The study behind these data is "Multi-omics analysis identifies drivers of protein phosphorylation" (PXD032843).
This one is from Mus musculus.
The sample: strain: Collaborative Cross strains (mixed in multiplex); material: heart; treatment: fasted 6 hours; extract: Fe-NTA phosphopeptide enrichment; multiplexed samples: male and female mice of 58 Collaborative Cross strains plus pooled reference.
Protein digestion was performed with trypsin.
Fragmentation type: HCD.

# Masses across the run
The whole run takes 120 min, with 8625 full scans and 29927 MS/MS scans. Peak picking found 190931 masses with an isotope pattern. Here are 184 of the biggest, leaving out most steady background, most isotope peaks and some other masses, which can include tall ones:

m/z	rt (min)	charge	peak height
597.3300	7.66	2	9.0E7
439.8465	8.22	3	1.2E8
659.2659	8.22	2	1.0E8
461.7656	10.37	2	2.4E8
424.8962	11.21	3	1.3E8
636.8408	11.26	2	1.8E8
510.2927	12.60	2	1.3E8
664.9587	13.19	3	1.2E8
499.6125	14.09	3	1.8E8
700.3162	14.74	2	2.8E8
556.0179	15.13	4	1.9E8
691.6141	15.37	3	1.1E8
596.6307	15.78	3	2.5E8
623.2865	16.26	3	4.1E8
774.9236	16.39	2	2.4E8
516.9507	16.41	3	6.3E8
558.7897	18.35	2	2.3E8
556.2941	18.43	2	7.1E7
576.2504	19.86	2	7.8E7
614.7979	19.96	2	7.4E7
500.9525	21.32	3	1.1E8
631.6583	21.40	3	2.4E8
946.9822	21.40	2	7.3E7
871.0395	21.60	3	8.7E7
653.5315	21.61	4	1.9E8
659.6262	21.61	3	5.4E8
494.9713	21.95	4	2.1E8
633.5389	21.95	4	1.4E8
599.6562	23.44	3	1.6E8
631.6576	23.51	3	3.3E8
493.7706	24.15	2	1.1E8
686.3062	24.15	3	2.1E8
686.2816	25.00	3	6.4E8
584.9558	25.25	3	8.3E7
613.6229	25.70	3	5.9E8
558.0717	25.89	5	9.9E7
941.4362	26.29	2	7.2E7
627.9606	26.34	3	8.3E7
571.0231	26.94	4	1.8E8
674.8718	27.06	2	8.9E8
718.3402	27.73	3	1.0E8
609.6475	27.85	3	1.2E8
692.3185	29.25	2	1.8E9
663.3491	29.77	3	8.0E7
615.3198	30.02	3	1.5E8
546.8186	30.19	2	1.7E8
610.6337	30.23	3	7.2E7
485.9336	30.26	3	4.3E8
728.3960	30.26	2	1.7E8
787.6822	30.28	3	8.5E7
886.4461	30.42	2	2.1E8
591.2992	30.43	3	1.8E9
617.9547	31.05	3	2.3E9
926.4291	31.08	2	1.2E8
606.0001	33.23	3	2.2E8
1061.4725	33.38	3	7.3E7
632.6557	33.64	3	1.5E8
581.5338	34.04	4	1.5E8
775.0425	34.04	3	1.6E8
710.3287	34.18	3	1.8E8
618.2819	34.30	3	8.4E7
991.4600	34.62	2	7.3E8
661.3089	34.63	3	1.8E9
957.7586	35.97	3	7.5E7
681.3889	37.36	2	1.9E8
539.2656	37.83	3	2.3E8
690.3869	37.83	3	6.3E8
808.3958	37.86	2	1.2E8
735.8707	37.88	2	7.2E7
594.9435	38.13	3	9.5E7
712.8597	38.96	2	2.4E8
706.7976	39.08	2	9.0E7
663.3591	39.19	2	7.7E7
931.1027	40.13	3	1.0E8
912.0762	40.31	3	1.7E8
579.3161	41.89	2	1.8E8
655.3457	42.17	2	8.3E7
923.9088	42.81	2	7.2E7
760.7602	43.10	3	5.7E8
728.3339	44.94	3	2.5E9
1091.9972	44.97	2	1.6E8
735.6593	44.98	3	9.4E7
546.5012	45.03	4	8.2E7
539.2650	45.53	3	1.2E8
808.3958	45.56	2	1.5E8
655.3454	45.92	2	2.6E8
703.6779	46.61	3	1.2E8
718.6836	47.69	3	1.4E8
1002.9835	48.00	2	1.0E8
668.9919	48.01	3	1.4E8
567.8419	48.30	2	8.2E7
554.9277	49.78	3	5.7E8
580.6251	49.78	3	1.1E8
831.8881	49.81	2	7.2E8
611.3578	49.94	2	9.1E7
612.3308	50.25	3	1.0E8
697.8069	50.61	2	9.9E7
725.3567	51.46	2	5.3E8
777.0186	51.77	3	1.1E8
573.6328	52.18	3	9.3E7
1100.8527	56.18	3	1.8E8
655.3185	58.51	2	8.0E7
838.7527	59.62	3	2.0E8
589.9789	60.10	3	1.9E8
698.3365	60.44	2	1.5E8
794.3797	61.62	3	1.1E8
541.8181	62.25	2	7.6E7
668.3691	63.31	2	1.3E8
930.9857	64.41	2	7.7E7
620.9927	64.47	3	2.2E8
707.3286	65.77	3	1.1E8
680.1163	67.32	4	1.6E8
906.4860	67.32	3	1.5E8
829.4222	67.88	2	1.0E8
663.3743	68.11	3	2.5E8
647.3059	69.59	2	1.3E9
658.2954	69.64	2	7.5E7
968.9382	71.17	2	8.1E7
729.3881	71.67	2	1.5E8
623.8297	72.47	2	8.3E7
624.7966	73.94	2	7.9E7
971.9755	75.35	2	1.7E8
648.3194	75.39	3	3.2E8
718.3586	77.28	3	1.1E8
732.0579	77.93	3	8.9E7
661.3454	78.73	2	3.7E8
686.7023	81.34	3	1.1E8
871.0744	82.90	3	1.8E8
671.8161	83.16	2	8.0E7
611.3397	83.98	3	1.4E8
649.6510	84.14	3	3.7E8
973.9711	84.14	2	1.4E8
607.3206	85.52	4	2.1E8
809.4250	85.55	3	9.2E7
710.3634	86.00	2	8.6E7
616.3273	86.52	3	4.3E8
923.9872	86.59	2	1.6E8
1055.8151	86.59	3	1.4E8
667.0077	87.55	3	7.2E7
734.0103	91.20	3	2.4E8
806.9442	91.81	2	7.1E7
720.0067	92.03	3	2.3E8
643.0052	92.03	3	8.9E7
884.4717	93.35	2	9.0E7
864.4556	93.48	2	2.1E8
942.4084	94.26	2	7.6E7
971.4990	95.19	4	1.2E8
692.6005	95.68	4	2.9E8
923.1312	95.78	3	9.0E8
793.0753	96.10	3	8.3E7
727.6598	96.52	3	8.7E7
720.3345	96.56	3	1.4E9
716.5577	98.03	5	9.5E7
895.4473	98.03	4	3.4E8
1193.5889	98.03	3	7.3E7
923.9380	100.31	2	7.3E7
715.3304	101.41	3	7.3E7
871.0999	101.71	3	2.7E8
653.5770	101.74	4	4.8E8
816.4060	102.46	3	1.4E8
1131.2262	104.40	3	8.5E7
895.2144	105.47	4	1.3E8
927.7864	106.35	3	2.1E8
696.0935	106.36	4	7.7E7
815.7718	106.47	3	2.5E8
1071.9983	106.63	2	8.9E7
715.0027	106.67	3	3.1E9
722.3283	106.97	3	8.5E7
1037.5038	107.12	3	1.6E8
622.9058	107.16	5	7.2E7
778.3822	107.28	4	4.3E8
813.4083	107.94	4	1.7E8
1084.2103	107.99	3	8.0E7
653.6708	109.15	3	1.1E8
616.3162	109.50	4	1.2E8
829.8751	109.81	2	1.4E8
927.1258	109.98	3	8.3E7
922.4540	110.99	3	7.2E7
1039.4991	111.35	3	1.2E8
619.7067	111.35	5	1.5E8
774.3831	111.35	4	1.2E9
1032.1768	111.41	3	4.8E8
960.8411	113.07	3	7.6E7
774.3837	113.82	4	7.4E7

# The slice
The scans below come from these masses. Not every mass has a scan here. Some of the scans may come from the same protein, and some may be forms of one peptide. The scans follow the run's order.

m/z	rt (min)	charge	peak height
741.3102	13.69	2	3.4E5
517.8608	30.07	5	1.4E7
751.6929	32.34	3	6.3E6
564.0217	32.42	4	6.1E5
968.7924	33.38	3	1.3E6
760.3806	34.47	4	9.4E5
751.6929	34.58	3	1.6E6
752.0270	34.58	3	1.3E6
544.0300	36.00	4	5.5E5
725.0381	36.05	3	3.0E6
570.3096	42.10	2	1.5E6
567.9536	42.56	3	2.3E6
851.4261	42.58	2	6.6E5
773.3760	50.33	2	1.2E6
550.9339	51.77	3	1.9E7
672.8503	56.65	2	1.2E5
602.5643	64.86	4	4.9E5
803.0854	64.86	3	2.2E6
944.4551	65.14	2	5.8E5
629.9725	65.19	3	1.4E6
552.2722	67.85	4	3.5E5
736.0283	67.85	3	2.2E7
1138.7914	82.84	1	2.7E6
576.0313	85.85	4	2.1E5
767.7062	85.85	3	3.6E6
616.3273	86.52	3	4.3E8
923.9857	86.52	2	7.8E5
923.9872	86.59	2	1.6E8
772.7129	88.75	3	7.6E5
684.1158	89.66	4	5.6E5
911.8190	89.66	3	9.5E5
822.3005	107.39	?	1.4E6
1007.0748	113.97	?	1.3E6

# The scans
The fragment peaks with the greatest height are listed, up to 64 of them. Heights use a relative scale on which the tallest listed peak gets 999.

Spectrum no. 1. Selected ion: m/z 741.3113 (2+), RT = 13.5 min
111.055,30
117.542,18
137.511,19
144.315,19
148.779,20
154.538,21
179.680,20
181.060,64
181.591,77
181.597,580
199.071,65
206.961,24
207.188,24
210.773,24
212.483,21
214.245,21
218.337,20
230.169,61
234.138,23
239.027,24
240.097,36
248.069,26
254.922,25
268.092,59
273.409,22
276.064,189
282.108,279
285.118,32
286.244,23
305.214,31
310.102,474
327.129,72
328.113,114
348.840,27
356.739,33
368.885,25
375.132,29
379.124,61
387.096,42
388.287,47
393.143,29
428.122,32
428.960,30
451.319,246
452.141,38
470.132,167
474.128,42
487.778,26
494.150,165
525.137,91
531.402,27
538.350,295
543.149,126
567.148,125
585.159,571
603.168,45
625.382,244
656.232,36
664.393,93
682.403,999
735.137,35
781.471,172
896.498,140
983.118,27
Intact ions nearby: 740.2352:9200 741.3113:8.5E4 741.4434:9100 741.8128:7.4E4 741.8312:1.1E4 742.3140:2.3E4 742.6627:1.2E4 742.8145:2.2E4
Peak identities: 682.403 is y4+, 538.350 is y2+, 451.319 is y1+, 625.382 is y3+, 781.471 is y5+, 896.498 is y6+, 328.113 is b3-H3PO4+, 664.393 is y4-H2O+, 199.071 is b2-H3PO4+, 603.168 is b5-H3PO4+, 305.214 is tag ion, 375.132 is internal C(+57.02)DV
Proposed peptides: {"(+42.01)-SS(+79.97)EC(+57.02)DVGSSK(+304.21)": "fair", "(+42.01)-S(+79.97)SEC(+57.02)DVGSSK(+304.21)": "speculative"}
Positional isomers that this scan does not fully resolve.
Source protein: Sorbin and SH3 domain containing 1 (Sorbs1, A0A5F8MPJ2)

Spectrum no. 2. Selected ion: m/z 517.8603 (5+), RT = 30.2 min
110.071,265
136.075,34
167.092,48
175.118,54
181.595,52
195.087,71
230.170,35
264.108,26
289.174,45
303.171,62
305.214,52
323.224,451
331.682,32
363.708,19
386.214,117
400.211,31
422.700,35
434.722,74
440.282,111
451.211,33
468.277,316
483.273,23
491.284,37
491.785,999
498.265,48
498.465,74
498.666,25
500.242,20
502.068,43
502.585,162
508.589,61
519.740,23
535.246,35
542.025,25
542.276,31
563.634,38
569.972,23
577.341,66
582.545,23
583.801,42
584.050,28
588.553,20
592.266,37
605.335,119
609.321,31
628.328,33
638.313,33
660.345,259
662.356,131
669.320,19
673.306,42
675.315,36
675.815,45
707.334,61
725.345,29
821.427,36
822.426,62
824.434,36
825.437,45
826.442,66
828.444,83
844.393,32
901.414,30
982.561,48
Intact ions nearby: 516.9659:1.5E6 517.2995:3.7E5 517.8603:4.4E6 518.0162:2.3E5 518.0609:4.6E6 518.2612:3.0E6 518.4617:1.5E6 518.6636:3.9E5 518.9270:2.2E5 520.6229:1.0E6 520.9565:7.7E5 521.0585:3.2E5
Peak identities: no ion series assigned
Proposed peptides: none found

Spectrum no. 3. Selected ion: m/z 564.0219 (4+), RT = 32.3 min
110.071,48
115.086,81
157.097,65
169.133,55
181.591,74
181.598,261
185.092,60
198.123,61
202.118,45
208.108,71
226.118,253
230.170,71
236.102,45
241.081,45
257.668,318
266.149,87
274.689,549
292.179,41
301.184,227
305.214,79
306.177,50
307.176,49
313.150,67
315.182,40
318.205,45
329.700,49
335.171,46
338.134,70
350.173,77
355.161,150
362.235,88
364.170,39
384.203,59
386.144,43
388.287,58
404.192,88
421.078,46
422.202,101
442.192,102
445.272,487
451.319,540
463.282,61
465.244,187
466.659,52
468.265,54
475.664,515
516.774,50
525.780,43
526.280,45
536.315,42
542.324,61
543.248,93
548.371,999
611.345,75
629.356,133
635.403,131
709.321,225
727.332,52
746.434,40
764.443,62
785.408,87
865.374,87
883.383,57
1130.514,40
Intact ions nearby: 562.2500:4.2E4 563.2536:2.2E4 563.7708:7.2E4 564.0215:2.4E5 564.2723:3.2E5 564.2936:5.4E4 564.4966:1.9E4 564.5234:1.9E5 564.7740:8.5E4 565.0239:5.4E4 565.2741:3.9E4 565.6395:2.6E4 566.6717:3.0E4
Peak identities: 548.371 is y2+, 274.689 is y2++, 451.319 is y1+, 445.272 is b2-H3PO4+, 226.118 is internal PQ, 709.321 is b4-H2O+, 355.161 is internal PQE, 629.356 is b4-H3PO4+, 635.403 is y3+, 442.192 is internal SPQE, 543.248 is b2+, 362.235 is b1+, 305.214 is tag ion, 313.150 is internal SPQ, 157.097 is internal PS-CO, 764.443 is y4+, 542.324 is b3-H3PO4+, 198.123 is internal PQ-CO, 185.092 is internal PS, 883.383 is b6-H3PO4+, 727.332 is b4+, 318.205 is y3++, 746.434 is y4-H2O+
Proposed peptides: {"(+304.21)-GT(+79.97)PSSS(+79.97)PVSPQESPK(+304.21)": "fair", "(+304.21)-GT(+79.97)PSS(+79.97)SPVSPQESPK(+304.21)": "speculative", "(+304.21)-GT(+79.97)PSSSPVS(+79.97)PQESPK(+304.21)": "speculative"}
Positional isomers that this scan does not fully resolve.
Source protein: Sorbin and SH3 domain containing 1 (Sorbs1, A0A5F8MPJ2)

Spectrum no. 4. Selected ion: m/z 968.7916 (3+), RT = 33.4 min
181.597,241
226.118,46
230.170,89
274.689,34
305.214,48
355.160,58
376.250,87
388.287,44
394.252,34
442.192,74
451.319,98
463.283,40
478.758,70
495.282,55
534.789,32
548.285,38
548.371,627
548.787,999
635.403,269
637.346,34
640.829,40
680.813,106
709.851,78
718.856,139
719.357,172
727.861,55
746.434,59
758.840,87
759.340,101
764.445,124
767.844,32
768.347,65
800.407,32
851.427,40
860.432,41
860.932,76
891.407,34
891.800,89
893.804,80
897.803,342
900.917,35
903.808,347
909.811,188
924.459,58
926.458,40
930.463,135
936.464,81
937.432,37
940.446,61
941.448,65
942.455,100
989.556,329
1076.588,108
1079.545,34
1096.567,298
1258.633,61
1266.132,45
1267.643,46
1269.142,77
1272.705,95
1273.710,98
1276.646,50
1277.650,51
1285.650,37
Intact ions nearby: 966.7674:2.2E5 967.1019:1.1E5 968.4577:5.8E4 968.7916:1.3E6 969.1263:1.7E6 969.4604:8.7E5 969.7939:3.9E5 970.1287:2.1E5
Peak identities: 548.787 is b8-H3PO4++, 548.371 is y2+, 989.556 is y6+, 1096.567 is b8-H3PO4+, 635.403 is y3+, 764.445 is y4+, 1076.588 is y7+, 680.813 is b10-H2O++, 451.319 is y1+, 1273.710 is y9+ M+1, 1272.705 is y9+, 376.250 is b1+, 442.192 is internal SPQE, 478.758 is b6++, 746.434 is y4-H2O+, 355.160 is internal PQE, 495.282 is y6++, 305.214 is tag ion, 226.118 is internal PQ, 640.829 is b10-H3PO4++, 463.283 is b2+, 274.689 is y2++, 637.346 is b4+, 800.407 is b5+, 767.844 is b12-H3PO4++
Proposed peptides: {"(+304.21)-ASSSYRGT(+79.97)PSSS(+79.97)PVSPQESPK(+304.21)": "fair", "(+304.21)-ASSSYRGT(+79.97)PS(+79.97)SSPVSPQESPK(+304.21)": "speculative", "(+304.21)-ASSSYRGT(+79.97)PSS(+79.97)SPVSPQESPK(+304.21)": "speculative"}
Positional isomers that this scan does not fully resolve.
Source protein: Sorbin and SH3 domain containing 1 (Sorbs1, A0A5F8MPJ2)

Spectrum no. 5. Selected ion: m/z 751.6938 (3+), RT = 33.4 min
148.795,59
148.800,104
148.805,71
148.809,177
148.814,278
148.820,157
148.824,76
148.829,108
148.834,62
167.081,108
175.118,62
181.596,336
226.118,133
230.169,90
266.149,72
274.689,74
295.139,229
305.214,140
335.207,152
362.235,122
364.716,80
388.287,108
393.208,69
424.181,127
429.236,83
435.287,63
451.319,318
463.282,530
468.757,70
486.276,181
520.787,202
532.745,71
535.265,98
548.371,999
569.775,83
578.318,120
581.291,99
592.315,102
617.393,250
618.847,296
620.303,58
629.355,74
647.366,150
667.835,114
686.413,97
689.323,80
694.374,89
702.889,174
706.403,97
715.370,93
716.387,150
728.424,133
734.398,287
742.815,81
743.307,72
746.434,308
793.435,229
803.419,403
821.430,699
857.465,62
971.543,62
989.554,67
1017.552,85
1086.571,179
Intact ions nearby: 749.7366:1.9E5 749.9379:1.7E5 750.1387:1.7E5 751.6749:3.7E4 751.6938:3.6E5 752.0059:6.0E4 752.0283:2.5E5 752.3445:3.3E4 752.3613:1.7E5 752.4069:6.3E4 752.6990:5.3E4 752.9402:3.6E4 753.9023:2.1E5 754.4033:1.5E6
Peak identities: 548.371 is y2+, 821.430 is b6+, 463.282 is b2+, 803.419 is b6-H2O+, 451.319 is y1+, 746.434 is y4-H3PO4+, 734.398 is b5+, 617.393 is y3-H3PO4+, 793.435 is a6+, 486.276 is y6-H3PO4++, 1086.571 is b9-H3PO4+, 647.366 is b4+, 716.387 is b5-H2O+, 305.214 is tag ion, 226.118 is internal PQ, 362.235 is b1+, 667.835 is y9-H3PO4++, 535.265 is y6++, 706.403 is a5+, 715.370 is y3+, 1017.552 is b8+, 569.775 is y7-H3PO4++, 629.355 is b4-H2O+, 274.689 is y2++, 989.554 is a8+, 435.287 is a2+, 971.543 is y6-H3PO4+
Proposed peptides: {"(+304.21)-GTPSSSPVS(+79.97)PQES(+79.97)PK(+304.21)": "firm"}
Source protein: Sorbin and SH3 domain containing 1 (Sorbs1, A0A5F8MPJ2)

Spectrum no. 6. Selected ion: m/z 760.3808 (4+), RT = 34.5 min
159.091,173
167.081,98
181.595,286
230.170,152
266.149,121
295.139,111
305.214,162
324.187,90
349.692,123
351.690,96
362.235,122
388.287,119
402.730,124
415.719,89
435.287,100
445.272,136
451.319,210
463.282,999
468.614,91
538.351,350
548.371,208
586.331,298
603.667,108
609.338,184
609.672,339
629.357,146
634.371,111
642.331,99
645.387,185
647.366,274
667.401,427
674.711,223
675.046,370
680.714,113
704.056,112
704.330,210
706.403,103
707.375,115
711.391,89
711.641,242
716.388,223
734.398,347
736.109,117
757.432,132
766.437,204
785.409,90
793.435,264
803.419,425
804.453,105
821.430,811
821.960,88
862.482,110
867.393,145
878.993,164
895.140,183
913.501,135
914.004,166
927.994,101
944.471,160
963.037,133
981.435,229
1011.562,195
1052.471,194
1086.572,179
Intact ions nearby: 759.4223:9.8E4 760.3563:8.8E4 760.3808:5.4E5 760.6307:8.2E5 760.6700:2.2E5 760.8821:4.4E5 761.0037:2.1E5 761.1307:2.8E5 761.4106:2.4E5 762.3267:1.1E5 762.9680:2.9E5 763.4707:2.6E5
Compared with scan 5, the neutral mass is about 785.43 Da heavier. Shared peaks include that scan's b1+, b2+, b4+, b5+, b6+ and y1+.
Peak identities: 463.282 is b2+, 821.430 is b6+, 803.419 is b6-H2O+, 538.351 is y2+, 734.398 is b5+, 647.366 is b4+, 793.435 is a6+, 716.388 is b5-H2O+, 451.319 is y1+, 766.437 is y8-H3PO4++, 1086.572 is b9-H3PO4+, 878.993 is y10-H3PO4++, 305.214 is tag ion, 629.357 is b4-H2O+, 445.272 is y6+++, 402.730 is y4++, 362.235 is b1+, 804.453 is y4+, 706.403 is a5+, 435.287 is a2+
Proposed peptides: {"(+304.21)-GTPSSSPVS(+79.97)PQES(+79.97)PK(+304.21)HESK(+304.21)": "firm"}
Source protein: Sorbin and SH3 domain containing 1 (Sorbs1, A0A5F8MPJ2)

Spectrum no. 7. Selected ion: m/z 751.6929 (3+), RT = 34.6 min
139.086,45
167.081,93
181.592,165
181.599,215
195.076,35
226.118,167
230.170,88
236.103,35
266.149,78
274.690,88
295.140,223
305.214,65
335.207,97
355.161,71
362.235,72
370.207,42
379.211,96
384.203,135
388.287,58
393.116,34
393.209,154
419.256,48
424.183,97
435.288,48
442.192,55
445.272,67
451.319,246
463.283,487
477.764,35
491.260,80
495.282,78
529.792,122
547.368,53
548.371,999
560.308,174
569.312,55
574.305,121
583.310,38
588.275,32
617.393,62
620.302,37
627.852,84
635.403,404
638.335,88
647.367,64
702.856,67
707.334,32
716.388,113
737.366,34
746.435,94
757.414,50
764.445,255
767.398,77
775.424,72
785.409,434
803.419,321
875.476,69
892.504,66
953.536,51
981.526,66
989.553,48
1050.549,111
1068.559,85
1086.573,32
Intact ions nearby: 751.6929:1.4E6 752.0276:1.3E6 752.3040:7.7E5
The same precursor as scan 5. A modification may sit on another residue here, which would move the fragments between the two sites. The peaks in common include that scan's b1+, b2+, b4+, y1+, y2+ and y2++.
Peak identities: 548.371 is y2+, 463.283 is b2+, 635.403 is y3+, 803.419 is b6-H3PO4+, 764.445 is y4+, 451.319 is y1+, 226.118 is internal PQ, 529.792 is y7-H3PO4++, 716.388 is b5-H2O+, 746.435 is y4-H2O+, 274.690 is y2++, 627.852 is y9-H3PO4++, 495.282 is y6++, 362.235 is b1+, 355.161 is internal PQE, 875.476 is y5-NH3+, 445.272 is b2-H2O+, 892.504 is y5+, 305.214 is tag ion, 647.367 is b4+, 617.393 is y3-H2O+, 442.192 is internal PQES, 989.553 is y6+, 435.288 is a2+, 393.116 is internal S(+79.97)PQ
Proposed peptides: {"(+304.21)-GTPSSS(+79.97)PVS(+79.97)PQESPK(+304.21)": "fair", "(+304.21)-GTPSS(+79.97)SPVS(+79.97)PQESPK(+304.21)": "speculative"}
Positional isomers that this scan does not fully resolve.
Source protein: Sorbin and SH3 domain containing 1 (Sorbs1, A0A5F8MPJ2)

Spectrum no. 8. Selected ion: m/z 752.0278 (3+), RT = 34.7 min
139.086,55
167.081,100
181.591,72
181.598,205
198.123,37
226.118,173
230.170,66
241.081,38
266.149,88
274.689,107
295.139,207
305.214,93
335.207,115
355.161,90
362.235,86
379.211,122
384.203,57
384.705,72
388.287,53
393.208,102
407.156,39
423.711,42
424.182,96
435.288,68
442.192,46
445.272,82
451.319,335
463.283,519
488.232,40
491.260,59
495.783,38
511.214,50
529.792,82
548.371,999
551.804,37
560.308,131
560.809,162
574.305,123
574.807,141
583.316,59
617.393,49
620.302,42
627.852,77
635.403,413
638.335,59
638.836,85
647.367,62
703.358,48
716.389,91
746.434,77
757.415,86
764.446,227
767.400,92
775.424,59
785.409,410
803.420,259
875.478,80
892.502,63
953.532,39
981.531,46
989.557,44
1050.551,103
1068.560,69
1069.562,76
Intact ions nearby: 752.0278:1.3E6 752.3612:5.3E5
Peak identities: 548.371 is y2+, 463.283 is b2+, 635.403 is y3+, 451.319 is y1+, 803.420 is b6-H3PO4+, 764.446 is y4+, 226.118 is internal PQ, 274.689 is y2++, 305.214 is tag ion, 716.389 is b5-H2O+, 355.161 is internal PQE, 362.235 is b1+, 445.272 is b2-H2O+, 529.792 is y7-H3PO4++, 875.478 is y5-NH3+, 746.434 is y4-H2O+, 627.852 is y9-H3PO4++, 435.288 is a2+, 892.502 is y5+, 647.367 is b4+, 617.393 is y3-H2O+, 442.192 is internal PQES, 989.557 is y6+, 198.123 is internal PQ-CO
Proposed peptides: {"(+304.21)-GTPSSS(+79.97)PVS(+79.97)PQESPK(+304.21) at M+1": "fair", "(+304.21)-GTPSS(+79.97)SPVS(+79.97)PQESPK(+304.21) at M+1": "speculative"}
Positional isomers that this scan does not fully resolve.
Source protein: Sorbin and SH3 domain containing 1 (Sorbs1, A0A5F8MPJ2)

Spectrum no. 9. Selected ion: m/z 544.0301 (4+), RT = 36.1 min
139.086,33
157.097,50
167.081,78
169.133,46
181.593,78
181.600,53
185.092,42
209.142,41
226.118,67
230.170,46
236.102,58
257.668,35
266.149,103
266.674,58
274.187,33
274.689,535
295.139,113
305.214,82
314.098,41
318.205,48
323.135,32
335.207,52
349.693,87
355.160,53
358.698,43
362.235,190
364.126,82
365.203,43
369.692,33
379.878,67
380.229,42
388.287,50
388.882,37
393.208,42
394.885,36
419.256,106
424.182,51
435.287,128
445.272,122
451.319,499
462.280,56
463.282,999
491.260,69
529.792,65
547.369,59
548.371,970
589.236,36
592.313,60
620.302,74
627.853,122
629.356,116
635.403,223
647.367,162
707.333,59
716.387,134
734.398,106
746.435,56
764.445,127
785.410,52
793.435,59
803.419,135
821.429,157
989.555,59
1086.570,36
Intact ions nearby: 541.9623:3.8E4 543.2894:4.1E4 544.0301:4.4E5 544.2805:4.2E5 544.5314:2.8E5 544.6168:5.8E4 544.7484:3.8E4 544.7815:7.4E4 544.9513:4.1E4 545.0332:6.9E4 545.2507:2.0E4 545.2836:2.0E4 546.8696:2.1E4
Compared with scan 5, the neutral mass is about 79.97 Da lighter. The peaks in common include scan 5's b1+, b2+, b4+, b5+, b6+, y1+, y2+ and y2++. Shifted by that mass: that scan's y3+ to 635.403.
Peak identities: 463.282 is b2+, 548.371 is y2+, 274.689 is y2++, 451.319 is y1+, 635.403 is y3+, 362.235 is b1+, 647.367 is b4+, 821.429 is b6+, 803.419 is b6-H2O+, 716.387 is b5-H2O+, 435.287 is a2+, 764.445 is y4+, 445.272 is b2-H2O+, 627.853 is y9-H3PO4++, 629.356 is b4-H2O+, 734.398 is b5+, 364.126 is internal PVS(+79.97), 305.214 is tag ion, 167.081 is internal PS-H2O, 226.118 is internal PQ, 529.792 is y7-H3PO4++, 989.555 is y6+, 793.435 is a6+, 746.435 is y4-H2O+, 355.160 is internal PQE, 157.097 is internal PS-CO, 318.205 is y3++, 185.092 is internal PS, 1086.570 is b9-H3PO4+, 589.236 is internal PVS(+79.97)PQ
Proposed peptides: {"(+304.21)-GTPSSSPVS(+79.97)PQESPK(+304.21)": "firm"}
Source protein: Sorbin and SH3 domain containing 1 (Sorbs1, A0A5F8MPJ2)

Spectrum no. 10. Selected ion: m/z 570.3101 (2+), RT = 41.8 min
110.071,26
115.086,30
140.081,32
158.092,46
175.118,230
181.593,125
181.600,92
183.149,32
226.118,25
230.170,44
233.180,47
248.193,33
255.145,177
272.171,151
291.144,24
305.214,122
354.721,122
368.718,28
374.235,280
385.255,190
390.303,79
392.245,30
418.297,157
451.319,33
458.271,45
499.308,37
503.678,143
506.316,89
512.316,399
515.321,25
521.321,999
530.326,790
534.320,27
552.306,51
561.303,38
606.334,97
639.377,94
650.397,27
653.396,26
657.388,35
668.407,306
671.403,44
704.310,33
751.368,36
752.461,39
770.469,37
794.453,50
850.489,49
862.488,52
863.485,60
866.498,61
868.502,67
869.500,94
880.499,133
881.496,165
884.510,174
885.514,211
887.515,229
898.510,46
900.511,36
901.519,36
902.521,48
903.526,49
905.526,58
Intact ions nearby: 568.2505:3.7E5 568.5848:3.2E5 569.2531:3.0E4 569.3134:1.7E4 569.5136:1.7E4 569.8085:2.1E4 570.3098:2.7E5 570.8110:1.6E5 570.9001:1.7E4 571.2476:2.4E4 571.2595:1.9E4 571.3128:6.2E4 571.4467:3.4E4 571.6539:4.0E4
Peak identities: 521.321 is parent-H3PO4++, 668.407 is y6+, 175.118 is y1+, 255.145 is y2-NH3+, 272.171 is y2+, 305.214 is tag ion, 158.092 is y1-NH3+, 458.271 is y4+, 671.403 is b4-H3PO4+, 561.303 is parent-H2O++, 770.469 is b5-H3PO4+, 751.368 is b4-H2O+, 650.397 is y6-H2O+
Proposed peptides: {"(+304.21)-S(+79.97)PLSVPR": "good"}
Source protein: Sorbin and SH3 domain containing 1 (Sorbs1, A0A5F8MPJ2) (or a close relative)

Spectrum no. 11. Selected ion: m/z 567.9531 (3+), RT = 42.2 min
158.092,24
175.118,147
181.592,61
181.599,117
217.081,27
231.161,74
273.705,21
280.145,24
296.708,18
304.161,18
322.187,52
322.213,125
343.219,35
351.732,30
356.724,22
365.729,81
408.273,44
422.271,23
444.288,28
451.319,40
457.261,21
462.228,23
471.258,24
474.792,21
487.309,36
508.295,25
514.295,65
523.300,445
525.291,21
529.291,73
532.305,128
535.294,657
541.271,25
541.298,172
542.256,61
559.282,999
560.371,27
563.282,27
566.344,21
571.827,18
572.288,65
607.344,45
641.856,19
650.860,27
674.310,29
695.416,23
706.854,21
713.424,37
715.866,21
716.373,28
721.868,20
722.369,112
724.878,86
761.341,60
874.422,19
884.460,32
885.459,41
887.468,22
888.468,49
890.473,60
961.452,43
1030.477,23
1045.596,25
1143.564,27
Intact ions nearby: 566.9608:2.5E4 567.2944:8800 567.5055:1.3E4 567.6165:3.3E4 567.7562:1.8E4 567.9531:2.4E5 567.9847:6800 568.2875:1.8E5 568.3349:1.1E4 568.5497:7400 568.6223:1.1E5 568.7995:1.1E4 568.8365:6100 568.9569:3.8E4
Peak identities: 559.282 is y5+, 535.294 is parent-H3PO4+++, 523.300 is b7-H3PO4++, 175.118 is y1+, 322.213 is b3-H3PO4++, 365.729 is b4-H3PO4++, 231.161 is b1++, 572.288 is b7++, 542.256 is y5-NH3+, 761.341 is y7+, 607.344 is b9-H3PO4++, 961.452 is y9+, 674.310 is y6+, 650.860 is b10-H3PO4++, 563.282 is b7-H2O++, 1143.564 is b7+, 217.081 is internal SE, 541.271 is y5-H2O+, 1045.596 is b7-H3PO4+, 158.092 is y1-NH3+, 471.258 is b5++, 280.145 is y5++, 1030.477 is y10-H3PO4+, 462.228 is y4+, 422.271 is b5-H3PO4++, 874.422 is y8+, 571.827 is b8-H3PO4++, 304.161 is y2+
Proposed peptides: {"(+304.21)-RLS(+79.97)SLSDPASER": "firm"}
Source protein: Sorbin and SH3 domain containing 1 (Sorbs1, A0A5F8MPJ2)

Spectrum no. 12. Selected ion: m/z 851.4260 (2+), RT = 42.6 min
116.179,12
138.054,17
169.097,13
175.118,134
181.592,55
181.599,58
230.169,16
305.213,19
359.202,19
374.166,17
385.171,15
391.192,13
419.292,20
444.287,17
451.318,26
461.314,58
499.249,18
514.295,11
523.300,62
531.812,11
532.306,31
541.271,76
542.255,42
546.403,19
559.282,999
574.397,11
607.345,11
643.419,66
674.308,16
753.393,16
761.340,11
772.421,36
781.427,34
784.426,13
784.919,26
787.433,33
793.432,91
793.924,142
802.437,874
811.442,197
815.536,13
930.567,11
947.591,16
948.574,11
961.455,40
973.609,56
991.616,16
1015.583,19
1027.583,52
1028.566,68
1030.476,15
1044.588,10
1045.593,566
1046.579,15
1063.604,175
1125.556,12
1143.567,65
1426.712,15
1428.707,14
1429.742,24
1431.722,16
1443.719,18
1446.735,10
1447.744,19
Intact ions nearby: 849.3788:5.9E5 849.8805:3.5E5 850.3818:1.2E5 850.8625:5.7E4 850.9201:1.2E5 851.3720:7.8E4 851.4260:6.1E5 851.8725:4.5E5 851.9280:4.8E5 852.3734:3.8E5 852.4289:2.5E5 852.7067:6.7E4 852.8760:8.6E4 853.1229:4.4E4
Same neutral mass as scan 11, in a different charge state and at about the same time. The peaks in common include that scan's b7+, y1+, y5+, y6+, y7+ and y9+.
Peak identities: 559.282 is y5+, 802.437 is parent-H3PO4++, 1045.593 is b7-H3PO4+, 175.118 is y1+, 541.271 is y5-H2O+, 643.419 is b3-H3PO4+, 1143.567 is b7+, 523.300 is b7-H3PO4++, 461.314 is b1+, 542.255 is y5-NH3+, 961.455 is y9+, 546.403 is a2+, 305.213 is tag ion, 374.166 is y3-NH3+, 674.308 is y6+, 1030.476 is y10-H3PO4+, 385.171 is internal PASE, 391.192 is y3+, 169.097 is internal PA, 1125.556 is b7-H2O+, 607.345 is b9-H3PO4++, 930.567 is b6-H3PO4+, 574.397 is b2+, 761.340 is y7+
Proposed peptides: {"(+304.21)-RLS(+79.97)SLSDPASER": "firm"}
Source protein: Sorbin and SH3 domain containing 1 (Sorbs1, A0A5F8MPJ2)

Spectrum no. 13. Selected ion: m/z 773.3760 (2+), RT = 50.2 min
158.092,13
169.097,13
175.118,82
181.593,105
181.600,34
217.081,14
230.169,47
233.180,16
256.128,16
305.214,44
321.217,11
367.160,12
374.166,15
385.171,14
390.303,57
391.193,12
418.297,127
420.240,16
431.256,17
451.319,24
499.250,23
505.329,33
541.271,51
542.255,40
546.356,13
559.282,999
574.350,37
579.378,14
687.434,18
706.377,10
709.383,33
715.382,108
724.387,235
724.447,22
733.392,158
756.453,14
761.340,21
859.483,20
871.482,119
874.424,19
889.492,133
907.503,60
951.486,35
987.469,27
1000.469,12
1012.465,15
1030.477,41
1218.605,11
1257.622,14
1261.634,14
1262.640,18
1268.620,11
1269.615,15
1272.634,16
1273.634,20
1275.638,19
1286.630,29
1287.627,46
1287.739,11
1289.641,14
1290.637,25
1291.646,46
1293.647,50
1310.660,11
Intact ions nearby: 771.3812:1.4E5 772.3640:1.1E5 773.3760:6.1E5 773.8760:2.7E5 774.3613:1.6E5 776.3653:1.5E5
Relative to scan 12, this peptide measures about 156.10 Da lighter. Recurring here: that scan's y1+, y3+, y5+ and y7+. Moved by the same mass: that scan's b2+ to 418.297 (b1+ here), b7+ to 987.469 (b6+ here).
Peak identities: 559.282 is y5+, 724.387 is parent-H3PO4++, 889.492 is b6-H3PO4+, 418.297 is b1+, 175.118 is y1+, 390.303 is a1+, 541.271 is y5-H2O+, 305.214 is tag ion, 1030.477 is y10-H3PO4+, 542.255 is y5-NH3+, 574.350 is b3-H3PO4+, 505.329 is b2+, 987.469 is b6+, 761.340 is y7+, 874.424 is y8+, 687.434 is b4-H3PO4+, 256.128 is internal PAS, 374.166 is y3-NH3+, 385.171 is internal PASE, 217.081 is internal SE, 169.097 is internal PA, 158.092 is y1-NH3+, 391.193 is y3+
Proposed peptides: {"(+304.21)-LSS(+79.97)LSDPASER": "firm"}
Source protein: Sorbin and SH3 domain containing 1 (Sorbs1, A0A5F8MPJ2)

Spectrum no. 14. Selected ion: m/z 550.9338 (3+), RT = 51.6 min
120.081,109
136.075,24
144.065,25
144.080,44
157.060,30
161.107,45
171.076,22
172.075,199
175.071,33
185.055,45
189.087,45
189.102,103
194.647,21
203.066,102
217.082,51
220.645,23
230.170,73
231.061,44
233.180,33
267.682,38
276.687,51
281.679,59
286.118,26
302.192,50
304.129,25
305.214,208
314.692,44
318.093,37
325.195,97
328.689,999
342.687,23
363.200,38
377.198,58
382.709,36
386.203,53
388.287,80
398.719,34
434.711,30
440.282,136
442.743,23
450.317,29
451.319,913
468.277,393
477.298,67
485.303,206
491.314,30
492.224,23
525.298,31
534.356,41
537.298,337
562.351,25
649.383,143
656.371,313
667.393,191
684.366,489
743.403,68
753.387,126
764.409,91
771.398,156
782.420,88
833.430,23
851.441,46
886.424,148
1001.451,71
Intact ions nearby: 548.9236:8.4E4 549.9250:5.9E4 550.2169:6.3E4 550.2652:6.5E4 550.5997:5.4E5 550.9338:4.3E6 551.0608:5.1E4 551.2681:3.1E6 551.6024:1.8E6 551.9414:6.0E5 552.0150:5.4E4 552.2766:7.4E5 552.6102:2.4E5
Peak identities: 451.319 is y1+, 684.366 is b3-H3PO4+, 468.277 is b1+, 537.298 is b2-H3PO4+, 305.214 is tag ion, 667.393 is y3+, 771.398 is b4-H3PO4+, 886.424 is b5-H3PO4+, 649.383 is y3-H2O+, 440.282 is a1+, 120.081 is immonium F, 203.066 is internal SD, 325.195 is y3-H2O++, 764.409 is y4-H2O+, 782.420 is y4+, 1001.451 is b6-H3PO4+, 276.687 is y2++, 217.082 is internal DT, 851.441 is y5-H2O+, 185.055 is internal SD-H2O, 189.087 is internal DT-CO, 231.061 is internal DD, 534.356 is y2-H2O+, 267.682 is y2-H2O++, 318.093 is internal SDD, 382.709 is y4-H2O++, 175.071 is internal SD-CO, 136.075 is immonium Y
Proposed peptides: {"(+304.21)-YS(+79.97)FSDDTK(+304.21)": "firm"}
Source protein: Sorbin and SH3 domain containing 1 (Sorbs1, A0A5F8MPJ2)

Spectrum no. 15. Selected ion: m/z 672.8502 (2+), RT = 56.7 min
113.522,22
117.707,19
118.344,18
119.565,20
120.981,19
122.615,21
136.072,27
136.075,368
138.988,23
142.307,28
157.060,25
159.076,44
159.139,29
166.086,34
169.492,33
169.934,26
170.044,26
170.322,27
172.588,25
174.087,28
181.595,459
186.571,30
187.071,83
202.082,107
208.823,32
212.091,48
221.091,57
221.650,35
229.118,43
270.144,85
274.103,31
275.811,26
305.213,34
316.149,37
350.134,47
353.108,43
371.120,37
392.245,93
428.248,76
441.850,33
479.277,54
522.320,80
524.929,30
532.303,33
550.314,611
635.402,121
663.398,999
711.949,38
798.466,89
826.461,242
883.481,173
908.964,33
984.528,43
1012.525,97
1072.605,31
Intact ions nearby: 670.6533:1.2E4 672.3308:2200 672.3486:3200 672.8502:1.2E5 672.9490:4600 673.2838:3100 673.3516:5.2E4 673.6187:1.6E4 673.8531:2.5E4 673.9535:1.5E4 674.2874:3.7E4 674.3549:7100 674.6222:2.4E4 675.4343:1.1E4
Peak identities: 663.398 is b4+, 550.314 is b3+, 635.402 is a4+, 392.245 is b1+, 522.320 is a3+, 428.248 is y8-H3PO4++, 479.277 is b2+, 305.213 is tag ion, 532.303 is b3-H2O+, 1072.605 is b8-H3PO4+
Proposed peptides: {"(+304.21)-SSALSS(+79.97)PRR": "fair", "(+304.21)-SSALS(+79.97)SPRR": "speculative"}
Positional isomers that this scan does not fully resolve.
Source protein: Neuron navigator 1 (Nav1, Q8CH77)

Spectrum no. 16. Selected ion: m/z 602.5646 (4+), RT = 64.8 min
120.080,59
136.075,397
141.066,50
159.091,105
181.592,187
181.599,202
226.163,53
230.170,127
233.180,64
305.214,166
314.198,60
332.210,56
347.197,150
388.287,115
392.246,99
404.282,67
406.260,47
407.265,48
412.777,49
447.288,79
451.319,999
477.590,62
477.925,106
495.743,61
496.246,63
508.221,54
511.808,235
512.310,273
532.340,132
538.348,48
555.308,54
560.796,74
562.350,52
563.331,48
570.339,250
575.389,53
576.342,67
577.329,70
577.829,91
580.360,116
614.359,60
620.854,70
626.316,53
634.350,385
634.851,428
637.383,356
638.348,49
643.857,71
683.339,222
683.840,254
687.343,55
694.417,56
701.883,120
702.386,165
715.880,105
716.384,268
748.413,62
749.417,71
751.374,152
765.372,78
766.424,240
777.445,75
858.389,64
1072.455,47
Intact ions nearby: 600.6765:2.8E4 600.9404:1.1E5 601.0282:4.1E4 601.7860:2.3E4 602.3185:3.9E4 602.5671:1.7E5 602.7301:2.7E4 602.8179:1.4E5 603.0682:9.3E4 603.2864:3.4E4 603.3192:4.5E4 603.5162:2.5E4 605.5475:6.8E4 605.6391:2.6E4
Peak identities: 451.319 is y1+, 634.851 is b6-H3PO4++ M+1, 136.075 is immonium Y, 634.350 is b6-H3PO4++, 637.383 is y3+, 512.310 is b4-H3PO4++ M+1, 683.840 is b6++ M+1, 766.424 is y4+, 511.808 is b4-H3PO4++, 683.339 is b6++, 305.214 is tag ion, 580.360 is y2+, 715.880 is b7-H3PO4++, 392.246 is b1+, 577.829 is b5-H3PO4++ M+1, 447.288 is b3-H3PO4++, 560.796 is b4++, 577.329 is b5-H3PO4++, 748.413 is y4-H2O+, 226.163 is y1++, 626.316 is b5++, 562.350 is y2-H2O+, 412.777 is b2++, 563.331 is y2-NH3+
Proposed peptides: {"(+304.21)-SK(+304.21)S(+79.97)EMNYIEGEK(+304.21)": "firm"}
Source protein: Sorbin and SH3 domain containing 1 (Sorbs1, A0A5F8MPJ2)

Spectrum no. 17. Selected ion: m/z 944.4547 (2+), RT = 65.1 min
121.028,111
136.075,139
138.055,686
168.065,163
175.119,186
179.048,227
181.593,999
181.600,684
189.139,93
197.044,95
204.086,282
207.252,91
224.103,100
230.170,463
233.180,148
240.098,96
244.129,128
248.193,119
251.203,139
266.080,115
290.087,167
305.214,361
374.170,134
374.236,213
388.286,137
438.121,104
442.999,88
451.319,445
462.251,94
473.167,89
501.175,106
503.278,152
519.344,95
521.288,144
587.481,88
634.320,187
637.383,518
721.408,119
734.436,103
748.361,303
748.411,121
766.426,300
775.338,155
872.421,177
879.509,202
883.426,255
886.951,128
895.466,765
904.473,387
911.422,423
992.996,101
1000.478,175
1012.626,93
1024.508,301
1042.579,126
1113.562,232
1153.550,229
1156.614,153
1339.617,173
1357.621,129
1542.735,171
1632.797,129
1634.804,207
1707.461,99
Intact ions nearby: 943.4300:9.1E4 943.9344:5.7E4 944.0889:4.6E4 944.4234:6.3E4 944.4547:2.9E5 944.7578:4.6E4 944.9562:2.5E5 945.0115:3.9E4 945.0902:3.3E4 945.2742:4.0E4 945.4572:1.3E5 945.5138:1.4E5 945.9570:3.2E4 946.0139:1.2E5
Compared with scan 16, the neutral mass is about 519.33 Da lighter. Shared peaks include scan 16's y1+, y3+ and y4+.
Peak identities: 895.466 is parent-H3PO4++, 637.383 is y3+, 451.319 is y1+, 911.422 is b5-H3PO4+, 305.214 is tag ion, 748.361 is b4-H3PO4+, 1024.508 is b6-H3PO4+, 766.426 is y4+, 1153.550 is b7-H3PO4+, 879.509 is y5+, 634.320 is b3-H3PO4+, 1339.617 is b9-H3PO4+, 1156.614 is y7+, 503.278 is b2-H3PO4+, 136.075 is immonium Y, 1042.579 is y6+, 748.411 is y4-H2O+
Proposed peptides: {"(+304.21)-S(+79.97)EMNYIEGEK(+304.21)": "firm"}
Source protein: Sorbin and SH3 domain containing 1 (Sorbs1, A0A5F8MPJ2)

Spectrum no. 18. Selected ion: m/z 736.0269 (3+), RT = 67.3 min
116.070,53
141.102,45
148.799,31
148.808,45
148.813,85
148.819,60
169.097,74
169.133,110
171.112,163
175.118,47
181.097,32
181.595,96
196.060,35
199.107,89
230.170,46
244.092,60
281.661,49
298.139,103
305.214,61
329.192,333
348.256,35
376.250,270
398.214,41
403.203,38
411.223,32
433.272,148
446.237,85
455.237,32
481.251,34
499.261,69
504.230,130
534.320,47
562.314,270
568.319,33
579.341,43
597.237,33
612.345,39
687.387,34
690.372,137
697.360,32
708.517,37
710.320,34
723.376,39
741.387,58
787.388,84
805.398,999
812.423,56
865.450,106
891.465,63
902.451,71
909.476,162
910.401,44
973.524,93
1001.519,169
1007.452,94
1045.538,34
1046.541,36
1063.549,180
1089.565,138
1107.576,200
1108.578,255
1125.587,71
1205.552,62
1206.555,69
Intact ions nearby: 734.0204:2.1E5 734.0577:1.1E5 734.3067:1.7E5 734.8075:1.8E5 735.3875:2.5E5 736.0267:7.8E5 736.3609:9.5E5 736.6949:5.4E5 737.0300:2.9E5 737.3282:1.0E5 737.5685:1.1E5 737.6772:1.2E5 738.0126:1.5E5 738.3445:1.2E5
Peak identities: 805.398 is b5+, 329.192 is y3+, 376.250 is b1+, 562.314 is b3+, 1108.578 is y11-H3PO4+ M+1, 1107.576 is y11-H3PO4+, 1001.519 is b7+, 171.112 is internal PT-CO, 909.476 is y9-H3PO4+, 433.272 is b2+, 690.372 is b4+, 504.230 is y9++, 298.139 is internal PAE, 1007.452 is y9+, 973.524 is a7+, 199.107 is internal PT, 787.388 is b5-H2O+, 169.097 is internal PA, 902.451 is b6+, 499.261 is y5-H3PO4+, 1206.555 is y11+ M+1, 1205.552 is y11+, 305.214 is tag ion, 244.092 is internal QD, 741.387 is y7-H3PO4+, 812.423 is y8-H3PO4+, 175.118 is y1+, 534.320 is a3+, 141.102 is internal PA-CO, 910.401 is y8+, 398.214 is y4-H3PO4+, 612.345 is y6-H3PO4+, 348.256 is a1+, 710.320 is y6+, 597.237 is y5+, 455.237 is y9-H3PO4++, 181.097 is internal PT-H2O, 411.223 is internal PAEL
Proposed peptides: {"(+304.21)-AGEQDPVPTPAELTS(+79.97)PGR": "firm"}
Source protein: Sorbin and SH3 domain containing 1 (Sorbs1, A0A5F8MPJ2)

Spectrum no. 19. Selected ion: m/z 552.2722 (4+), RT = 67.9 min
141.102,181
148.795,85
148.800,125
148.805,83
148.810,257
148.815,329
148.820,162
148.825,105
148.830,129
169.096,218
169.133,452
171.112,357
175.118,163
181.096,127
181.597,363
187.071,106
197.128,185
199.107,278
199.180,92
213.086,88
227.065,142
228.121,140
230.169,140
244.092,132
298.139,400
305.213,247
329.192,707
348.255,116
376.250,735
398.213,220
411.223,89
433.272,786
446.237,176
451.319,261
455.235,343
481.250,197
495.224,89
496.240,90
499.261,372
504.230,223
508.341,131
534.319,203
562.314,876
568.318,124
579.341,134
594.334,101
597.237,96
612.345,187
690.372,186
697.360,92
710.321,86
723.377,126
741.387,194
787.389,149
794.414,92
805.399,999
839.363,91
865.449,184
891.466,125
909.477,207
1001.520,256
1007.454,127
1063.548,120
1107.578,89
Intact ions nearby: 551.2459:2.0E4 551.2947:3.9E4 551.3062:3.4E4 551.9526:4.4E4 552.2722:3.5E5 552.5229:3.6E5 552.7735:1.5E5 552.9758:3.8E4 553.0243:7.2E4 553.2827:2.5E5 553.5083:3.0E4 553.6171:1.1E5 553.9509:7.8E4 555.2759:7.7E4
The same neutral mass as scan 18, at another charge. The peaks in common include scan 18's b5+, b7+, y1+, y3+, y5+, y6+, y9+ and y9++.
Peak identities: 805.399 is b5+, 562.314 is b3+, 433.272 is b2+, 376.250 is b1+, 329.192 is y3+, 169.133 is internal PV-CO, 298.139 is internal PAE, 499.261 is y5-H3PO4+, 171.112 is internal PT-CO, 199.107 is internal PT, 1001.520 is b7+, 305.213 is tag ion, 504.230 is y9++, 398.213 is y4-H3PO4+, 169.096 is internal PA, 909.477 is y9-H3PO4+, 534.319 is a3+, 741.387 is y7-H3PO4+, 612.345 is y6-H3PO4+, 690.372 is b4+, 197.128 is internal PV, 141.102 is internal PA-CO, 175.118 is y1+, 787.389 is b5-H2O+, 244.092 is internal QD, 1007.454 is y9+, 181.096 is internal PT-H2O, 348.255 is a1+, 187.071 is internal GE, 597.237 is y5+, 839.363 is y7+, 496.240 is internal PTPAE, 495.224 is y9-H2O++, 1107.578 is y11-H3PO4+, 411.223 is internal PAEL, 213.086 is internal DP, 710.321 is y6+
Proposed peptides: {"(+304.21)-AGEQDPVPTPAELTS(+79.97)PGR": "firm"}
Source protein: Sorbin and SH3 domain containing 1 (Sorbs1, A0A5F8MPJ2)

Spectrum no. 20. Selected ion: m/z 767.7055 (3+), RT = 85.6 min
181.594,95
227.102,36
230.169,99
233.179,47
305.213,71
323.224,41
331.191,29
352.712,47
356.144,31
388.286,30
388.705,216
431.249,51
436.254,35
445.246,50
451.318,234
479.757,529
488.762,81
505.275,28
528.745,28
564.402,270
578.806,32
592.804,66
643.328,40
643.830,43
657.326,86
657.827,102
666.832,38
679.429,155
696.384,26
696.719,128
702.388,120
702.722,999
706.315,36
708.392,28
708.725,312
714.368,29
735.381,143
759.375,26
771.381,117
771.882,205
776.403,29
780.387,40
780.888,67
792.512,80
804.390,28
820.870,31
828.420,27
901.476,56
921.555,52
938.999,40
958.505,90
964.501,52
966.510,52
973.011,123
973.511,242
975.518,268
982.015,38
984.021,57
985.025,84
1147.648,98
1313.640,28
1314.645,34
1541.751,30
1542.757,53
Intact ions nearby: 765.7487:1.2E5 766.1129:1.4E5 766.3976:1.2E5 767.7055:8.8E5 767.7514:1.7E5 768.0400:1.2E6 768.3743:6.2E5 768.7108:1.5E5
Peak identities: 564.402 is y2+, 451.318 is y1+, 388.705 is b4-H3PO4++, 771.882 is y10++, 679.429 is y3+, 657.827 is y8++, 1147.648 is y7+, 792.512 is y4+, 305.213 is tag ion, 1542.757 is y10+, 921.555 is y5+, 445.246 is b5-H3PO4++, 706.315 is b9-H3PO4++, 436.254 is b1+, 1314.645 is y8+, 356.144 is internal PEE, 714.368 is y9++, 776.403 is b4-H3PO4+, 331.191 is b3-H3PO4++, 528.745 is b6-H3PO4++, 505.275 is b2-H3PO4+
Proposed peptides: {"(+304.21)-MS(+79.97)RDIS(+79.97)PEEIDLK(+304.21)": "firm"}
Source protein: Sorbin and SH3 domain containing 1 (Sorbs1, A0A5F8MPJ2)

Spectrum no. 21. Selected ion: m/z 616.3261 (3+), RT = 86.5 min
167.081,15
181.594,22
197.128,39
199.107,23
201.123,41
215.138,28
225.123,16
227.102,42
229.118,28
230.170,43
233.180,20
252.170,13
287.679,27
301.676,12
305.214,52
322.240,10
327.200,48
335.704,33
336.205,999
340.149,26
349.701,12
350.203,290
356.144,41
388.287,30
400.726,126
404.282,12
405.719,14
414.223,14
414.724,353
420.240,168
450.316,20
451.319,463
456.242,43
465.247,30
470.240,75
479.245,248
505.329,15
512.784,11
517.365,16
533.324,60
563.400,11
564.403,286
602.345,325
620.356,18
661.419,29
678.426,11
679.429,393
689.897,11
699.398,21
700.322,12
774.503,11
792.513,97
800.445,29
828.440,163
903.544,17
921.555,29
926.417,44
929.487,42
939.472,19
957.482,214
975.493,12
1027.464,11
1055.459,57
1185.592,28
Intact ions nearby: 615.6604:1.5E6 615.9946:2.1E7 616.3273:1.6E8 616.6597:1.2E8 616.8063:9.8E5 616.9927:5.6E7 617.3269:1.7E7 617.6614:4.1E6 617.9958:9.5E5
Relative to scan 20, this peptide measures about 454.14 Da lighter. The peaks in common include that scan's y1+, y2+, y3+, y4+ and y5+.
Peak identities: 451.319 is y1+, 679.429 is y3+, 602.345 is b3-H3PO4+, 564.403 is y2+, 957.482 is b6-H3PO4+, 420.240 is b1+, 828.440 is b5-H3PO4+, 792.513 is y4+, 533.324 is b2+, 1055.459 is b6+, 305.214 is tag ion, 926.417 is b5+, 227.102 is internal PE, 201.123 is internal ID-CO, 356.144 is internal PEE, 921.555 is y5+, 661.419 is y3-H2O+, 229.118 is internal ID, 1185.592 is b8-H3PO4+, 199.107 is internal PE-CO, 699.398 is b4-H3PO4+, 903.544 is y5-H2O+, 505.329 is a2+, 700.322 is b3+, 1027.464 is a6+, 774.503 is y4-H2O+
Proposed peptides: {"(+304.21)-DIS(+79.97)PEEIDLK(+304.21)": "firm"}
Source protein: Sorbin and SH3 domain containing 1 (Sorbs1, A0A5F8MPJ2)

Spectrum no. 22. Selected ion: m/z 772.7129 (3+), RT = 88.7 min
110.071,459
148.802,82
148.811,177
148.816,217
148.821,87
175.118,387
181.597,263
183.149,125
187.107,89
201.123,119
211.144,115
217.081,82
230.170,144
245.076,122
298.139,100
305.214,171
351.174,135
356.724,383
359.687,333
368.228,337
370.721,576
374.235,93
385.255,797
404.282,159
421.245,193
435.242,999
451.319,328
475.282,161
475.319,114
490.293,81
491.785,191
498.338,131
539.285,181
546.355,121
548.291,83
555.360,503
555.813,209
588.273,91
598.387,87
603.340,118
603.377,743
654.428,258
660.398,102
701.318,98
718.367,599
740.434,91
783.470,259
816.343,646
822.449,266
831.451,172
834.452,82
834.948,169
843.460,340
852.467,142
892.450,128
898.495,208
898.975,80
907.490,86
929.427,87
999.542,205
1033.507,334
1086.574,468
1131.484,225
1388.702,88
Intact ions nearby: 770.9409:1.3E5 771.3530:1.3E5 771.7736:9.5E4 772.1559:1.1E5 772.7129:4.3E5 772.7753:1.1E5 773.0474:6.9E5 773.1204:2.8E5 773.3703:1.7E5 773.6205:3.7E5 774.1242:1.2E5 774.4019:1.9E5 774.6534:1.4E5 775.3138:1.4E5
Peak identities: 385.255 is y3+, 816.343 is b4+, 718.367 is b4-H3PO4+, 555.360 is y5+, 1086.574 is y10+, 175.118 is y1+, 368.228 is y3-NH3+, 1033.507 is b7-H3PO4+, 783.470 is y7+, 654.428 is y6+, 1131.484 is b7+, 898.495 is y8+, 999.542 is y9+, 831.451 is b5-H3PO4+, 305.214 is tag ion, 475.282 is b2-H3PO4+, 498.338 is y4+, 603.340 is b3-H3PO4+, 701.318 is b3+, 929.427 is b5+
Proposed peptides: {"(+304.21)-S(+79.97)TQDLSDVSTDEVGIPLR": "fair", "(+304.21)-ST(+79.97)QDLSDVSTDEVGIPLR": "speculative"}
Positional isomers that this scan does not fully resolve.
Source protein: Sorbin and SH3 domain containing 1 (Sorbs1, A0A5F8MPJ2)

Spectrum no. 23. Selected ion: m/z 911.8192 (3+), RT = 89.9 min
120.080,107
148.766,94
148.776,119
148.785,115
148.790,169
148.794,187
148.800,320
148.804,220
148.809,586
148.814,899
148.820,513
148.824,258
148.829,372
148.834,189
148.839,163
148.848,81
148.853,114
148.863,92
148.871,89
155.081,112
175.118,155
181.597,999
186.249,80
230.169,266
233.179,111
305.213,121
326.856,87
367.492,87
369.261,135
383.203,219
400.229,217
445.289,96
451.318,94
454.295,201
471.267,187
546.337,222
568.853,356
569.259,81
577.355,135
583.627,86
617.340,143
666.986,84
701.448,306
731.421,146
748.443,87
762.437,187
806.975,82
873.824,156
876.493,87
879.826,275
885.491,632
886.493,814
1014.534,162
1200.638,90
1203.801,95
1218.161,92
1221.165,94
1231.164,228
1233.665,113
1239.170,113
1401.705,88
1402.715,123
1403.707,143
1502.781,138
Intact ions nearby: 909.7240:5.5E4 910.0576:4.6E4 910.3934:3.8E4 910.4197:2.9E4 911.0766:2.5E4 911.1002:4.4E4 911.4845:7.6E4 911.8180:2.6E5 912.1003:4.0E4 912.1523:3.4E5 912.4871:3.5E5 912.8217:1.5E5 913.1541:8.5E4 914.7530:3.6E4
Peak identities: 885.491 is y9+, 383.203 is y4-NH3+, 400.229 is y4+, 454.295 is b3-H3PO4++, 471.267 is y5+, 1014.534 is y10+, 175.118 is y1+, 731.421 is y7+, 617.340 is b5++, 1403.707 is y14+ M+2, 369.261 is b1++, 1402.715 is y14+ M+1, 305.213 is tag ion, 1233.665 is b5+, 120.080 is immonium F, 1200.638 is y12+, 1401.705 is y14+
Proposed peptides: {"(+304.21)-K(+304.21)TS(+79.97)LDVSNSVEPGFLAPGAR": "good", "(+304.21)-K(+304.21)T(+79.97)SLDVSNSVEPGFLAPGAR": "speculative"}
Positional isomers that this scan does not fully resolve.
Source protein: Neuron navigator 1 (Nav1, Q8CH77)

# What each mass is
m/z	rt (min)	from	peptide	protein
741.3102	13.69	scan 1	(+42.01)-SS(+79.97)EC(+57.02)DVGSSK(+304.21) (site uncertain)	Sorbs1
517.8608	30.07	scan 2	unknown	-
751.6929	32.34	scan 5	(+304.21)-GTPSSSPVS(+79.97)PQES(+79.97)PK(+304.21)	Sorbs1
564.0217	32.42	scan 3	(+304.21)-GT(+79.97)PSSS(+79.97)PVSPQESPK(+304.21) (site uncertain)	Sorbs1
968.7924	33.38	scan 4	(+304.21)-ASSSYRGT(+79.97)PSSS(+79.97)PVSPQESPK(+304.21) (site uncertain)	Sorbs1
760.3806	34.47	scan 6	(+304.21)-GTPSSSPVS(+79.97)PQES(+79.97)PK(+304.21)HESK(+304.21)	Sorbs1
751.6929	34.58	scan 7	(+304.21)-GTPSSS(+79.97)PVS(+79.97)PQESPK(+304.21) (site uncertain)	Sorbs1
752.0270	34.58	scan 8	(+304.21)-GTPSSS(+79.97)PVS(+79.97)PQESPK(+304.21) at M+1 (site uncertain)	Sorbs1
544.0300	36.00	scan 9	(+304.21)-GTPSSSPVS(+79.97)PQESPK(+304.21)	Sorbs1
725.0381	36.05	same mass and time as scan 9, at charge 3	(+304.21)-GTPSSSPVS(+79.97)PQESPK(+304.21)	Sorbs1
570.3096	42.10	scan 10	(+304.21)-S(+79.97)PLSVPR	Sorbs1 (or a close relative)
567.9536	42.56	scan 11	(+304.21)-RLS(+79.97)SLSDPASER	Sorbs1
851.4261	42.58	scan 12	(+304.21)-RLS(+79.97)SLSDPASER	Sorbs1
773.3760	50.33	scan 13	(+304.21)-LSS(+79.97)LSDPASER	Sorbs1
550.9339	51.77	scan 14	(+304.21)-YS(+79.97)FSDDTK(+304.21)	Sorbs1
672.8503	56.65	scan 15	(+304.21)-SSALSS(+79.97)PRR (site uncertain)	Nav1
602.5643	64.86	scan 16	(+304.21)-SK(+304.21)S(+79.97)EMNYIEGEK(+304.21)	Sorbs1
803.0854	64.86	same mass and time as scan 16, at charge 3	(+304.21)-SK(+304.21)S(+79.97)EMNYIEGEK(+304.21)	Sorbs1
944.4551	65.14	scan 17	(+304.21)-S(+79.97)EMNYIEGEK(+304.21)	Sorbs1
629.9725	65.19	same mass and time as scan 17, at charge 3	(+304.21)-S(+79.97)EMNYIEGEK(+304.21)	Sorbs1
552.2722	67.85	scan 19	(+304.21)-AGEQDPVPTPAELTS(+79.97)PGR	Sorbs1
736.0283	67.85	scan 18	(+304.21)-AGEQDPVPTPAELTS(+79.97)PGR	Sorbs1
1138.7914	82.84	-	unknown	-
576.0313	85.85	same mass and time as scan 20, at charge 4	(+304.21)-MS(+79.97)RDIS(+79.97)PEEIDLK(+304.21)	Sorbs1
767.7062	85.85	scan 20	(+304.21)-MS(+79.97)RDIS(+79.97)PEEIDLK(+304.21)	Sorbs1
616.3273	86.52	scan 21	(+304.21)-DIS(+79.97)PEEIDLK(+304.21)	Sorbs1
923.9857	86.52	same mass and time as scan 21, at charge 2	(+304.21)-DIS(+79.97)PEEIDLK(+304.21)	Sorbs1
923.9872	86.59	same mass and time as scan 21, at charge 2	(+304.21)-DIS(+79.97)PEEIDLK(+304.21)	Sorbs1
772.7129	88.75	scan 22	(+304.21)-S(+79.97)TQDLSDVSTDEVGIPLR (site uncertain)	Sorbs1
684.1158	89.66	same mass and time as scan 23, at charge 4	(+304.21)-K(+304.21)TS(+79.97)LDVSNSVEPGFLAPGAR (site uncertain)	Nav1
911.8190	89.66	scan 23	(+304.21)-K(+304.21)TS(+79.97)LDVSNSVEPGFLAPGAR (site uncertain)	Nav1
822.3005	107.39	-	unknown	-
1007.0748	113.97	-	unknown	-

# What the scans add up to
- Scans 1, 3, 4, 5, 6, 7, 8, 9, 10, 11, 12, 13, 14, 16, 17, 18, 19, 20, 21 and 22: 14 peptides of Sorbin and SH3 domain containing 1 (Sorbs1, A0A5F8MPJ2). These scans cover residues 2-11, 44-68, 283-294, 296-313, 329-346, 424-450 and 511-523 of its 1189 residues. 1 of the peptides could also come from a close relative.
- Scans 15 and 23: 2 peptides of Neuron navigator 1 (Nav1, Q8CH77). These scans cover residues 649-668 and 1375-1383 of its 1875 residues.